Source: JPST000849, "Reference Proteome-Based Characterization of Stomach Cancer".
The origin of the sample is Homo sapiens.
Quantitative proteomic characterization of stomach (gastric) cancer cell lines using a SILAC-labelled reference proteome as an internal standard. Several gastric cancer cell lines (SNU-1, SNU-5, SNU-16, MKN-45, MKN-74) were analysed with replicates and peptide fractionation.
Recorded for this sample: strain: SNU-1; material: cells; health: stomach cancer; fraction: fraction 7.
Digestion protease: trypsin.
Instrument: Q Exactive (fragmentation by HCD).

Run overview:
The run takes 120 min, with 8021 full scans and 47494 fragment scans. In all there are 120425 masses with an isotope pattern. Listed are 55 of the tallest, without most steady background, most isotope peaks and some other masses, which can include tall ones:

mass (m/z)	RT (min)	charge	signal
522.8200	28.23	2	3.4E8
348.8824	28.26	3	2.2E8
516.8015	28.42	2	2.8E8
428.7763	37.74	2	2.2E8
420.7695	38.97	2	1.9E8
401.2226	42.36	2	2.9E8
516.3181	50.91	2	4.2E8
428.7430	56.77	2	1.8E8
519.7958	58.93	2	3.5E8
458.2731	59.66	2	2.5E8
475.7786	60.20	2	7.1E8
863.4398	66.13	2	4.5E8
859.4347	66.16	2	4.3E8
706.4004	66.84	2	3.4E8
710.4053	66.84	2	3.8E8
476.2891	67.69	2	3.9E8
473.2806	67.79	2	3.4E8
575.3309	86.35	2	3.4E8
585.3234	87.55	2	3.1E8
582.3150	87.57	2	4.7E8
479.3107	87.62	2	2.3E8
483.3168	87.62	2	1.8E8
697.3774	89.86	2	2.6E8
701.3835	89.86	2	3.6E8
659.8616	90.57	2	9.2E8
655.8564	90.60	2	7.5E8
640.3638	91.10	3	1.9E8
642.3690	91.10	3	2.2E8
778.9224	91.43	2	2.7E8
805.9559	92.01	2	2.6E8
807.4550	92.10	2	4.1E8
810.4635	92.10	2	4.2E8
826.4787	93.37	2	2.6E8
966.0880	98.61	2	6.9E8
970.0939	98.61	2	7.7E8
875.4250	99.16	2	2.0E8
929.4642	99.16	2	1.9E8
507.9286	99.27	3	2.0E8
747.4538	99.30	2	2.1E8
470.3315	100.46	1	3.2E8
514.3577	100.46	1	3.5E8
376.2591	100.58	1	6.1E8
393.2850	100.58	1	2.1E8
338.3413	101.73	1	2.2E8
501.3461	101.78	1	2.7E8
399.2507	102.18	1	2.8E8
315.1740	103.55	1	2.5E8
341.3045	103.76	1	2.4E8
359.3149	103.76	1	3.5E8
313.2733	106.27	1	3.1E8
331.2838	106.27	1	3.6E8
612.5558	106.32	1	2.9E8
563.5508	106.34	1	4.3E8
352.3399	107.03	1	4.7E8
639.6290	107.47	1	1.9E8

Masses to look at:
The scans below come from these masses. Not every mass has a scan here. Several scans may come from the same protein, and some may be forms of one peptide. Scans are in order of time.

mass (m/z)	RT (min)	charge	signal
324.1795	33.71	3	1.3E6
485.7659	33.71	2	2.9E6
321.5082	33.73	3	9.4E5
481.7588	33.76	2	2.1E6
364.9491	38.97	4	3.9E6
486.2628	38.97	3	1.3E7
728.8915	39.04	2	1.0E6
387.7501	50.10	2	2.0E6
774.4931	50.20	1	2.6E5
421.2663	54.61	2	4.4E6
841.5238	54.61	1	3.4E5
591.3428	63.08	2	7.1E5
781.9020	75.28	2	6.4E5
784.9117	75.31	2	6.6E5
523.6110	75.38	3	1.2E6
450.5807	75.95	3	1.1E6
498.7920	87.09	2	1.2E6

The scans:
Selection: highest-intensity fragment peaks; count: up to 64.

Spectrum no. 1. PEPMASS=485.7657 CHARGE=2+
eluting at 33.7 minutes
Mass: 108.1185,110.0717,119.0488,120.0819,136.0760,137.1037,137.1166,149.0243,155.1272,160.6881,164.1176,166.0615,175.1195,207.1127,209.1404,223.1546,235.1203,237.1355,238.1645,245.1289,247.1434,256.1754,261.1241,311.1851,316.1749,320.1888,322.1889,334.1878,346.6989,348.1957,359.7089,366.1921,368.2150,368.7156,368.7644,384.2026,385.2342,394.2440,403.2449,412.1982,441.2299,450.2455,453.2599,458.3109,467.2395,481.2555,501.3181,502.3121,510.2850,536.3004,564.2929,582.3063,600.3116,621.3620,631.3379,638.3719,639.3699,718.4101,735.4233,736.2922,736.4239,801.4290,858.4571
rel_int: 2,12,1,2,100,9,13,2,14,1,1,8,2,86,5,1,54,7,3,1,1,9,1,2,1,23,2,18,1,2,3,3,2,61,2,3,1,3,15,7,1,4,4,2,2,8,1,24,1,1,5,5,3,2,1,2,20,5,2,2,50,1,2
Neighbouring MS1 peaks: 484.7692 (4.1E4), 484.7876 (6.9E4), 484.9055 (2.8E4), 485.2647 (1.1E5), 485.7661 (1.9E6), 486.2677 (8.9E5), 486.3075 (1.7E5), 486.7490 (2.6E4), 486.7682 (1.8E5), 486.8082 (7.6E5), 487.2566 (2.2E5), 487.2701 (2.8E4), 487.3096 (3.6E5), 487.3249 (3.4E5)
Assignment: AYPHVFTK(+8.01) (prob. 99%)
From: Cytochrome b-c1 complex subunit 8 (UQCRQ, O14949)
Annotation: 136.0760 = Y immonium, 207.1127 = a2+, 368.7156 = y6++, 235.1203 = int. PH, 736.4239 = y6+, 502.3121 = y4+, 320.1888 = y5++, 639.3699 = y5+, 334.1878 = int. PHV, 403.2449 = y3+, 155.1272 = y1+, 137.1166 = y1-H2O+, 110.0717 = H immonium, 256.1754 = y2+, 481.2555 = int. PHVF, 237.1355 = int. HV, 582.3063 = int. PHVFT, 209.1404 = int. HV-CO, 718.4101 = y6-H2O+, 450.2455 = y7++, 384.2026 = int. HVF, 359.7089 = y6-H2O++, 238.1645 = y2-H2O+, 120.0819 = F immonium, 621.3620 = y5-H2O+, 311.1851 = y5-H2O++, 261.1241 = int. YP, 385.2342 = y3-H2O+, 247.1434 = int. VF

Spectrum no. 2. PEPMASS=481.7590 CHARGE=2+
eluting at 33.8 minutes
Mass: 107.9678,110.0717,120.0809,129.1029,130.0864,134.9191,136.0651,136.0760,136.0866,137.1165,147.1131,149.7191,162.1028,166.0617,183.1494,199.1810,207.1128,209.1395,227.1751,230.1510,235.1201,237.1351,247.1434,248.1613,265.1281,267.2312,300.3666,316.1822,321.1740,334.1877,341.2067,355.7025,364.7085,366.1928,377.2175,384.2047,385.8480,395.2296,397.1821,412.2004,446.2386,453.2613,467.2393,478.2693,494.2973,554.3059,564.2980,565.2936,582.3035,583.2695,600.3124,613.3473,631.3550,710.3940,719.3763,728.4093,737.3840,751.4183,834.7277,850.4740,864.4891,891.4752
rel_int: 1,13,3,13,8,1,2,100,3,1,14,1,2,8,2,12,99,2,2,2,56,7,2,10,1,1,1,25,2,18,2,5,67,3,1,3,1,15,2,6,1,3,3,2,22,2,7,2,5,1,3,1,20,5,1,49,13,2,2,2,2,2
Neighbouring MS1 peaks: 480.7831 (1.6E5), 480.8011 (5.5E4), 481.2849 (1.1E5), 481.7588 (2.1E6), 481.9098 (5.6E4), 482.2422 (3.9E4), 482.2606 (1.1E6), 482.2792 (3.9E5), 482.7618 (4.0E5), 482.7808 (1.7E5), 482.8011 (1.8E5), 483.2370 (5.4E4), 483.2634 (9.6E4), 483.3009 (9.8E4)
Against scan 1, the neutral mass is about 8.01 Da lighter. Moved by the same mass: that scan's y1+ to 147.1131, y2+ to 248.1613, y3+ to 395.2296, y4+ to 494.2973, y5+ to 631.3550.
Assignment: AYPHVFTK (prob. 99%)
From: Cytochrome b-c1 complex subunit 8 (UQCRQ, O14949)
Annotation: 136.0760 = Y immonium, 207.1128 = a2+, 364.7085 = y6++, 235.1201 = int. PH, 728.4093 = y6+, 316.1822 = y5++, 494.2973 = y4+, 631.3550 = y5+, 334.1877 = int. PHV, 395.2296 = y3+, 147.1131 = y1+, 110.0717 = H immonium, 129.1029 = y1-H2O+, 248.1613 = y2+, 130.0864 = y1-NH3+, 237.1351 = int. HV, 582.3035 = int. PHVFT, 710.3940 = y6-H2O+, 355.7025 = y6-H2O++, 120.0809 = F immonium, 384.2047 = int. HVF, 209.1395 = int. HV-CO, 891.4752 = y7+, 230.1510 = y2-H2O+, 247.1434 = int. VF, 446.2386 = y7++, 613.3473 = y5-H2O+, 377.2175 = y3-H2O+

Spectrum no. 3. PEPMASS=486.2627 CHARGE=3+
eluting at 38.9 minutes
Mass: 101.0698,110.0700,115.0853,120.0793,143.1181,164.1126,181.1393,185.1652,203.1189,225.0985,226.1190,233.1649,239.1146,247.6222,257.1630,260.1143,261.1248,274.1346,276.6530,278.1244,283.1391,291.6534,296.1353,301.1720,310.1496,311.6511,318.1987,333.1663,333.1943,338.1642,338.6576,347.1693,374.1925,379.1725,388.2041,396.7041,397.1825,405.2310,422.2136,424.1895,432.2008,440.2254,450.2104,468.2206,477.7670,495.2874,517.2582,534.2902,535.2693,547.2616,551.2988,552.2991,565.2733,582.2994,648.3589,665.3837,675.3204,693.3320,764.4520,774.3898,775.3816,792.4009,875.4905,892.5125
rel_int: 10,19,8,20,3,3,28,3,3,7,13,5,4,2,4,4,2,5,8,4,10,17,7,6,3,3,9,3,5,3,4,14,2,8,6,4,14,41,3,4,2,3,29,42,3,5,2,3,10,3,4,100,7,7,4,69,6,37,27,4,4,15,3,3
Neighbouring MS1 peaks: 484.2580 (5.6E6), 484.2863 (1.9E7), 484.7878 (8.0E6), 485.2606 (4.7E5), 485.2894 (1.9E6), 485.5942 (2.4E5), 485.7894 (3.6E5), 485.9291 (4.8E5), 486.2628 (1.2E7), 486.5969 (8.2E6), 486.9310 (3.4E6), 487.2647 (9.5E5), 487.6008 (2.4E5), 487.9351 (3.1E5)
Assignment: ASHTAPQVLFSHR(+6.02) (prob. 99%)
From: Actin-related protein 2/3 complex subunit 2 (ARPC2, O15144)
Annotation: 552.2991 = y4+, 665.3837 = y5+, 468.2206 = b5+, 405.2310 = y3+, 693.3320 = b7+, 450.2104 = b5-H2O+, 181.1393 = y1+, 764.4520 = y6+, 120.0793 = F immonium, 110.0700 = H immonium, 792.4009 = b8+, 397.1825 = b4+, 347.1693 = b7++, 226.1190 = int. PQ, 535.2693 = y4-NH3+, 101.0698 = Q immonium, 283.1391 = b6++, 318.1987 = y2+, 379.1725 = b4-H2O+, 276.6530 = y4++, 296.1353 = b3+, 565.2733 = b6+, 225.0985 = int. SH, 675.3204 = b7-H2O+, 301.1720 = y2-NH3+, 388.2041 = y3-NH3+, 495.2874 = y8++, 333.1943 = y5++, 274.1346 = b6-H2O++, 338.6576 = b7-NH3++, 239.1146 = int. HT, 648.3589 = y5-NH3+, 278.1244 = b3-H2O+, 775.3816 = b8-NH3+, 774.3898 = b8-H2O+, 396.7041 = b8++, 547.2616 = b6-H2O+, 440.2254 = a5+, 164.1126 = y1-NH3+, 534.2902 = y4-H2O+, 203.1189 = y3++, 338.1642 = b7-H2O++, 892.5125 = y7+, 310.1496 = int. HTA, 875.4905 = y7-NH3+

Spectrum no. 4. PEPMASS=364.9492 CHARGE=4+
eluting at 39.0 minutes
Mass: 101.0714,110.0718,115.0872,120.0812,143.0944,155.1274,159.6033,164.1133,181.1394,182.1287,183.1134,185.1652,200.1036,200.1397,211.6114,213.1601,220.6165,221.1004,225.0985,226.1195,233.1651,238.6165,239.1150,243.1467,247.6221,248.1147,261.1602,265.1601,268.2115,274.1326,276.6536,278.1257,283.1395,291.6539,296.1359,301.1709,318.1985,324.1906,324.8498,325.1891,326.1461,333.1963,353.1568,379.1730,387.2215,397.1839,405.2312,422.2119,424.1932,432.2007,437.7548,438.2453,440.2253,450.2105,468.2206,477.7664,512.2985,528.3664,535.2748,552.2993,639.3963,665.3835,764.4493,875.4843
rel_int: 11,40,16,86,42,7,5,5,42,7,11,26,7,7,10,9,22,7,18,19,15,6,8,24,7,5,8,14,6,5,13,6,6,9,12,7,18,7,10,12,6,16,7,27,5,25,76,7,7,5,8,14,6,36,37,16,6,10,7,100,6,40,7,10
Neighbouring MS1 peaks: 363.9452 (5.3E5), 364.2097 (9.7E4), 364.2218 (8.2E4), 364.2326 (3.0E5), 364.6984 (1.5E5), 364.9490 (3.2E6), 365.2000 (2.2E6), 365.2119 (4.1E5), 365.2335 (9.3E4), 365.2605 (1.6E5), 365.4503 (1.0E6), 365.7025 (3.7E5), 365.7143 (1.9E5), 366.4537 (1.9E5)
Same neutral mass as scan 3, at another charge and at about the same time. Shared peaks include scan 3's y1+, y2+, y3+, y4+, y4++, y5+, y5++ and y6+.
Assignment: ASHTAPQVLFSHR(+6.02) (prob. 99%)
From: Actin-related protein 2/3 complex subunit 2 (ARPC2, O15144)
Annotation: 552.2993 = y4+, 120.0812 = F immonium, 405.2312 = y3+, 181.1394 = y1+, 665.3835 = y5+, 110.0718 = H immonium, 468.2206 = b5+, 450.2105 = b5-H2O+, 379.1730 = b4-H2O+, 185.1652 = int. VL-CO, 397.1839 = b4+, 226.1195 = int. PQ, 225.0985 = int. SH, 318.1985 = y2+, 333.1963 = y5++, 233.1651 = int. LF-CO, 438.2453 = y7-NH3++, 276.6536 = y4++, 296.1359 = b3+, 325.1891 = int. PQV, 101.0714 = Q immonium, 875.4843 = y7-NH3+, 213.1601 = int. VL, 261.1602 = int. LF, 239.1150 = int. HT, 437.7548 = y7-H2O++, 764.4493 = y6+, 535.2748 = y4-NH3+, 324.1906 = y5-H2O++, 301.1709 = y2-NH3+, 440.2253 = a5+, 283.1395 = b6++, 278.1257 = b3-H2O+, 326.1461 = int. SHT, 387.2215 = y3-H2O+, 274.1326 = b6-H2O++, 159.6033 = y2++, 164.1133 = y1-NH3+

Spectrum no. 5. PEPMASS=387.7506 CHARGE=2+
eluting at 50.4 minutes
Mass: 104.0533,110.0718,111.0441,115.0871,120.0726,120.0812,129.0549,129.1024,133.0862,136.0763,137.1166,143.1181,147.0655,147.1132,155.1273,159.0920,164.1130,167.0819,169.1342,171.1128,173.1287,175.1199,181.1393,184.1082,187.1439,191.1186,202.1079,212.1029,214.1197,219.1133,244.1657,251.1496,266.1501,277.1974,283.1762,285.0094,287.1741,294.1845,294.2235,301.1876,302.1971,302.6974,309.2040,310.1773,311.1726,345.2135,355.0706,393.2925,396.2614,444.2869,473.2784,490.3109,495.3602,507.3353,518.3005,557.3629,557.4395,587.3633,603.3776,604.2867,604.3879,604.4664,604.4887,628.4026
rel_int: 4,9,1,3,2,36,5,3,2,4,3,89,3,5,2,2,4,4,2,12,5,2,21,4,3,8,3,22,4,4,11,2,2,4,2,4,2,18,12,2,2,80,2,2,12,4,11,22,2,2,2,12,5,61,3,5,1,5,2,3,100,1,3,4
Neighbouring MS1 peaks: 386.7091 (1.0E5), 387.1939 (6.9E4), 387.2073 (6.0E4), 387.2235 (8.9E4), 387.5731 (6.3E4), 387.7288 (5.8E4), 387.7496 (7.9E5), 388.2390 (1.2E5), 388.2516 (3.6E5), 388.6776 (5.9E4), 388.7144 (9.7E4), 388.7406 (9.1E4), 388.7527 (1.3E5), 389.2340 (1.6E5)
Assignment: GIPNVLR(+6.02) (prob. 99%)
From: Cytochrome b-c1 complex subunit 8 (UQCRQ, O14949)
Annotation: 604.3879 = y5+, 143.1181 = a2+, 302.6974 = y5++, 507.3353 = y4+, 393.2925 = y3+, 212.1029 = int. PN, 181.1393 = y1+, 294.1845 = y5-NH3++, 171.1128 = b2+, 294.2235 = y2+, 490.3109 = y4-NH3+, 311.1726 = int. PNV, 587.3633 = y5-NH3+, 164.1130 = y1-NH3+, 184.1082 = int. PN-CO, 214.1197 = int. NV, 277.1974 = y2-NH3+

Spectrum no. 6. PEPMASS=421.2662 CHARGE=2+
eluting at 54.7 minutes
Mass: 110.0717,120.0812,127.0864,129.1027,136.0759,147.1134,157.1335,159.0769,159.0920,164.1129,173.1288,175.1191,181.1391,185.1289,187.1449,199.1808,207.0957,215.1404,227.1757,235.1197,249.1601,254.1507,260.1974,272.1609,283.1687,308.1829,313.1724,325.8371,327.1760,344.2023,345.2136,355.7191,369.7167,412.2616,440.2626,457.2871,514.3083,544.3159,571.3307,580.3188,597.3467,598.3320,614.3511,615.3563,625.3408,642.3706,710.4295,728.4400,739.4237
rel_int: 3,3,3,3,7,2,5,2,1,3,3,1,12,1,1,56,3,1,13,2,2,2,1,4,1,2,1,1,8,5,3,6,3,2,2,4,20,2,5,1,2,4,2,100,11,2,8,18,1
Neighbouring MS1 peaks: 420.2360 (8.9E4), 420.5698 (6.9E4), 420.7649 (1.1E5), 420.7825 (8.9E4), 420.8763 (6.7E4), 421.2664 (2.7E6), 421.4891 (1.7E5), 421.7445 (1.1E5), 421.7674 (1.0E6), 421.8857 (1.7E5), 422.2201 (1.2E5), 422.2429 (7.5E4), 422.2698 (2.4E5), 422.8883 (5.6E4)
Assignment: LLTGLYR(+6.02) (prob. 99%)
From: Signal recognition particle receptor subunit beta (SRPRB, Q9Y5M8)
Annotation: 615.3563 = y5+, 199.1808 = a2+, 514.3083 = y4+, 728.4400 = y6+, 227.1757 = b2+, 181.1391 = y1+, 327.1760 = y2-NH3+, 710.4295 = y6-H2O+, 136.0759 = Y immonium, 355.7191 = y6-H2O++, 344.2023 = y2+, 272.1609 = int. LTG, 457.2871 = y3+, 598.3320 = y5-NH3+, 164.1129 = y1-NH3+, 597.3467 = y5-H2O+, 159.0769 = int. TG, 412.2616 = precursor-H2O++, 254.1507 = int. LTG-H2O, 440.2626 = y3-NH3+, 308.1829 = y5++, 215.1404 = int. LT, 187.1449 = int. LT-CO

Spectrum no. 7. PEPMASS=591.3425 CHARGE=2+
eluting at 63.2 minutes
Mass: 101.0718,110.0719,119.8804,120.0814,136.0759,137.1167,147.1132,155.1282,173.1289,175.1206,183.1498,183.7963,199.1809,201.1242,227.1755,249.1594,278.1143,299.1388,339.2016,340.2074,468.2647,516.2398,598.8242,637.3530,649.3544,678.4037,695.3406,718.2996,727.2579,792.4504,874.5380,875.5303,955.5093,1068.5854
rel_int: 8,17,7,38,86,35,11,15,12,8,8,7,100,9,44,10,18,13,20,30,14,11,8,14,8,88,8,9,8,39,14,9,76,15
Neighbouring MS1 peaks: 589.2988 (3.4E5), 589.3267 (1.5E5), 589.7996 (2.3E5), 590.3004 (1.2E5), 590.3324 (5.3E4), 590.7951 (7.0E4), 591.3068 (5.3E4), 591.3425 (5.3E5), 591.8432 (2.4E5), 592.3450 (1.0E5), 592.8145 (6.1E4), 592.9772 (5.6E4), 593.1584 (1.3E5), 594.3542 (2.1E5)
Assignment: ILYNPLQGQK(+8.01) (prob. 99%)
From: CCN family member 1 (CCN1, O00622)
Annotation: 199.1809 = a2+, 678.4037 = y6+, 136.0759 = Y immonium, 955.5093 = y8+, 227.1755 = b2+, 792.4504 = y7+, 137.1167 = y1-H2O+, 340.2074 = y3+, 339.2016 = int. PLQ, 278.1143 = int. YN, 155.1282 = y1+, 1068.5854 = y9+, 468.2647 = y4+, 101.0718 = Q immonium

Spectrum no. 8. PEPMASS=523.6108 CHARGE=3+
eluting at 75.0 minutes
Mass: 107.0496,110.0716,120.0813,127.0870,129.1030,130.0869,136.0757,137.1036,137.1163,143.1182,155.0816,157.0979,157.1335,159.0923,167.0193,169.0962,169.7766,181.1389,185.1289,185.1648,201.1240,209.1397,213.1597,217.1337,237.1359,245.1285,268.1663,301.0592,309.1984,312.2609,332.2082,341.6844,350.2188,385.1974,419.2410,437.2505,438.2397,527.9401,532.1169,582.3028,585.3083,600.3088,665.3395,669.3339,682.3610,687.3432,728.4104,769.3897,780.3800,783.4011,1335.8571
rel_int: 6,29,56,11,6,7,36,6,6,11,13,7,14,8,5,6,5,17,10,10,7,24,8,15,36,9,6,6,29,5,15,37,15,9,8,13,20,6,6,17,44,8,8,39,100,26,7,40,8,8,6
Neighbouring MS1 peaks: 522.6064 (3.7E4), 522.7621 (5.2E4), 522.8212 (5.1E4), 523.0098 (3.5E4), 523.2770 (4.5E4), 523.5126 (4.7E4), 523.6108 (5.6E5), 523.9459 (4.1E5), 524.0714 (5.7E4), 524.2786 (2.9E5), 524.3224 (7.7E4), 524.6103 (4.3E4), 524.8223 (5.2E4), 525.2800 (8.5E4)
Assignment: HVISYSLSPFEQR(+6.02) (prob. 99%)
From: Cytochrome b-c1 complex subunit 8 (UQCRQ, O14949)
Annotation: 682.3610 = y5+, 120.0813 = F immonium, 585.3083 = y4+, 769.3897 = y6+, 669.3339 = b6-H2O+, 341.6844 = y5++, 136.0757 = Y immonium, 237.1359 = b2+, 309.1984 = y2+, 110.0716 = H immonium, 687.3432 = b6+, 209.1397 = a2+, 438.2397 = y3+, 582.3028 = b5-H2O+, 181.1389 = y1+, 217.1337 = int. PF-CO, 332.2082 = b3-H2O+, 350.2188 = b3+, 437.2505 = b4+, 185.1648 = int. VI-CO, 245.1285 = int. PF, 385.1974 = y6++, 600.3088 = b5+, 665.3395 = y5-NH3+, 213.1597 = int. VI, 419.2410 = b4-H2O+, 201.1240 = int. IS

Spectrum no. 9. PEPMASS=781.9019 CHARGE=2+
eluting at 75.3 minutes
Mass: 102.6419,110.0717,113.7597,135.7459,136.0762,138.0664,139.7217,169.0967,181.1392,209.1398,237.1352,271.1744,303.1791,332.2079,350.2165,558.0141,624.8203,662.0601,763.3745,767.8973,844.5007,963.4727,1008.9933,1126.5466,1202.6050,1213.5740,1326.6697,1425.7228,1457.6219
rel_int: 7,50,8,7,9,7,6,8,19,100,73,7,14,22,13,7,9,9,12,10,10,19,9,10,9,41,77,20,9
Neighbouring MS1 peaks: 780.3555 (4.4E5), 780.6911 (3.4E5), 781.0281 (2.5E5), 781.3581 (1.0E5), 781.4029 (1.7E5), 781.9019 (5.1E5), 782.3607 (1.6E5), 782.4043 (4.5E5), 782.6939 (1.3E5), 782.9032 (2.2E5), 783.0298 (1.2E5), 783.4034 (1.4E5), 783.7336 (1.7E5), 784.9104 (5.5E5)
Against scan 8, the neutral mass is about 6.02 Da lighter. Shared peaks include that scan's b2+ and b3+. Moved by the same mass: scan 8's y2+ to 303.1791, y6+ to 763.3745.
Assignment: HVISYSLSPFEQR (prob. 99%)
From: Cytochrome b-c1 complex subunit 8 (UQCRQ, O14949)
Annotation: 209.1398 = a2+, 1326.6697 = y11+, 237.1352 = b2+, 110.0717 = H immonium, 1213.5740 = y10+, 332.2079 = b3-H2O+, 1425.7228 = y12+, 963.4727 = y8+, 303.1791 = y2+, 350.2165 = b3+, 763.3745 = y6+, 1126.5466 = y9+, 136.0762 = Y immonium

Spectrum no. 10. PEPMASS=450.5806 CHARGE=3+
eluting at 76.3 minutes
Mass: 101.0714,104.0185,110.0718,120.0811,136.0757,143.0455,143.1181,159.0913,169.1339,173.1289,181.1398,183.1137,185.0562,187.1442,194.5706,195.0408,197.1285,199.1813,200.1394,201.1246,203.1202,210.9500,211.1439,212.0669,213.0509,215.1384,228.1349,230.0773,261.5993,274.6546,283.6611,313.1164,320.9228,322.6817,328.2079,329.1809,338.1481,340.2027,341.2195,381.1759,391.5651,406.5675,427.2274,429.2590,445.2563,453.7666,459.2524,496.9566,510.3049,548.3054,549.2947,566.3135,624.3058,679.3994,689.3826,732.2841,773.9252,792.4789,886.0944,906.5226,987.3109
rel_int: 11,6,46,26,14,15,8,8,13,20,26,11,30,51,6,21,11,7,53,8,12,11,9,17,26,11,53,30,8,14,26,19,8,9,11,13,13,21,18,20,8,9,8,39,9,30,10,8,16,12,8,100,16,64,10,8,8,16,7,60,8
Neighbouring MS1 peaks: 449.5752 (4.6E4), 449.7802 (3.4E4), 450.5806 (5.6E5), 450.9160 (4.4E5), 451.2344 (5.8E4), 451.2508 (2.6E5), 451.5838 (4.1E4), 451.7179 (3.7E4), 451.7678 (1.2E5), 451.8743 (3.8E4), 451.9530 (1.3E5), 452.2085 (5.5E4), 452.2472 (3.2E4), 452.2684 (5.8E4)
Assignment: DNTINLIHTFR(+6.02) (prob. 99%)
From: Actin-related protein 2/3 complex subunit 2 (ARPC2, O15144)
Annotation: 566.3135 = y4+, 679.3994 = y5+, 906.5226 = y7+, 200.1394 = int. IN-CO, 228.1349 = int. IN, 187.1442 = int. TI-CO, 110.0718 = H immonium, 429.2590 = y3+, 453.7666 = y7++, 230.0773 = b2+, 181.1398 = y1+, 120.0811 = F immonium, 213.0509 = b2-NH3+, 283.6611 = y4++, 340.2027 = y5++, 313.1164 = b3-H2O+, 341.2195 = int. INL, 212.0669 = b2-H2O+, 792.4789 = y6+, 510.3049 = y8++, 274.6546 = y4-H2O++, 329.1809 = int. NTI, 548.3054 = y4-H2O+, 328.2079 = y2+, 197.1285 = int. TI-H2O, 215.1384 = int. TI, 445.2563 = y7-NH3++

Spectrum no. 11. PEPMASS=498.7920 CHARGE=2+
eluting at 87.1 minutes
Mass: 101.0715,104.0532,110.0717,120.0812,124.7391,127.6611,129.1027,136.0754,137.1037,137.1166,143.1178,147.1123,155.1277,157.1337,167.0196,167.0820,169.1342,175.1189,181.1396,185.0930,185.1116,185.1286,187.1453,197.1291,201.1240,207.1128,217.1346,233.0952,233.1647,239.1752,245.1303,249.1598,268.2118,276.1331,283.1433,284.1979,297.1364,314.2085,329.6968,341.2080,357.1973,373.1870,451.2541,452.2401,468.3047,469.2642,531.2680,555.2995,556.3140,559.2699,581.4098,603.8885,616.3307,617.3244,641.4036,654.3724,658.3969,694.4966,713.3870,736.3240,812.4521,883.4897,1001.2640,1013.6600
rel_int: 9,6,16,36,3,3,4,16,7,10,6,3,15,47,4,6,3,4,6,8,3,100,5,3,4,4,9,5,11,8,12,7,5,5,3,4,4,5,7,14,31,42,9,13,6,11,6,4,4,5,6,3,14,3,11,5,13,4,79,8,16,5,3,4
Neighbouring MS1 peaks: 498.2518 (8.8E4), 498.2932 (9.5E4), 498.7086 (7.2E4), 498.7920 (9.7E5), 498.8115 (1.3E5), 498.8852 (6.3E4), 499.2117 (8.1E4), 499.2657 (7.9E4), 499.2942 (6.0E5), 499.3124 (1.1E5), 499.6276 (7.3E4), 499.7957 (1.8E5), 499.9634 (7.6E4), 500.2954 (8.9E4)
Assignment: LAVPFQWK(+8.01) (prob. 99%)
From: Protein GPR107 (GPR107, Q5VW38)
Annotation: 185.1286 = b2+, 713.3870 = y5+, 157.1337 = a2+, 373.1870 = int. PFQ, 120.0812 = F immonium, 357.1973 = y5++, 812.4521 = y6+, 155.1277 = y1+, 341.2080 = y2+, 616.3307 = y4+, 452.2401 = y3-NH3+, 245.1303 = int. PF, 469.2642 = y3+, 137.1166 = y1-H2O+, 217.1346 = int. PF-CO, 451.2541 = y3-H2O+, 101.0715 = Q immonium, 559.2699 = int. PFQW, 276.1331 = int. FQ, 883.4897 = y7+, 284.1979 = b3+, 169.1342 = int. VP-CO, 197.1291 = int. VP

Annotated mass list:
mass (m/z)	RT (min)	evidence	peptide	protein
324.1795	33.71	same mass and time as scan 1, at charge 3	AYPHVFTK(+8.01)	UQCRQ
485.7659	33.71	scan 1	AYPHVFTK(+8.01)	UQCRQ
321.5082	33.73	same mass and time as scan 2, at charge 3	AYPHVFTK	UQCRQ
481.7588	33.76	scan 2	AYPHVFTK	UQCRQ
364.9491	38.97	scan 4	ASHTAPQVLFSHR(+6.02)	ARPC2
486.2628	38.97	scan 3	ASHTAPQVLFSHR(+6.02)	ARPC2
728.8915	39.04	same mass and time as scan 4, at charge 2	ASHTAPQVLFSHR(+6.02)	ARPC2
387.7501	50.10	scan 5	GIPNVLR(+6.02)	UQCRQ
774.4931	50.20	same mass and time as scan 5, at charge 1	GIPNVLR(+6.02)	UQCRQ
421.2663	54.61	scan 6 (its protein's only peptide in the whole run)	LLTGLYR(+6.02)	SRPRB (rests on one peptide)
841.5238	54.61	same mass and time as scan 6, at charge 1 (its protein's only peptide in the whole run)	LLTGLYR(+6.02)	SRPRB (rests on one peptide)
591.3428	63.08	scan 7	ILYNPLQGQK(+8.01)	CCN1
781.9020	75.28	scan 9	HVISYSLSPFEQR	UQCRQ
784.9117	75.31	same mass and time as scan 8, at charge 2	HVISYSLSPFEQR(+6.02)	UQCRQ
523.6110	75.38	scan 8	HVISYSLSPFEQR(+6.02)	UQCRQ
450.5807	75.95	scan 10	DNTINLIHTFR(+6.02)	ARPC2
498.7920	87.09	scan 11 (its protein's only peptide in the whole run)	LAVPFQWK(+8.01)	GPR107 (rests on one peptide)

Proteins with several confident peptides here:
- Scans 1, 2, 5, 8 and 9: 3 peptides of Cytochrome b-c1 complex subunit 8 (UQCRQ, O14949). These scans cover residues 13-40 of its 82 residues.
- Scans 3, 4 and 10: 2 peptides of Actin-related protein 2/3 complex subunit 2 (ARPC2, O15144). These scans cover residues 191-203 and 238-248 of its 300 residues.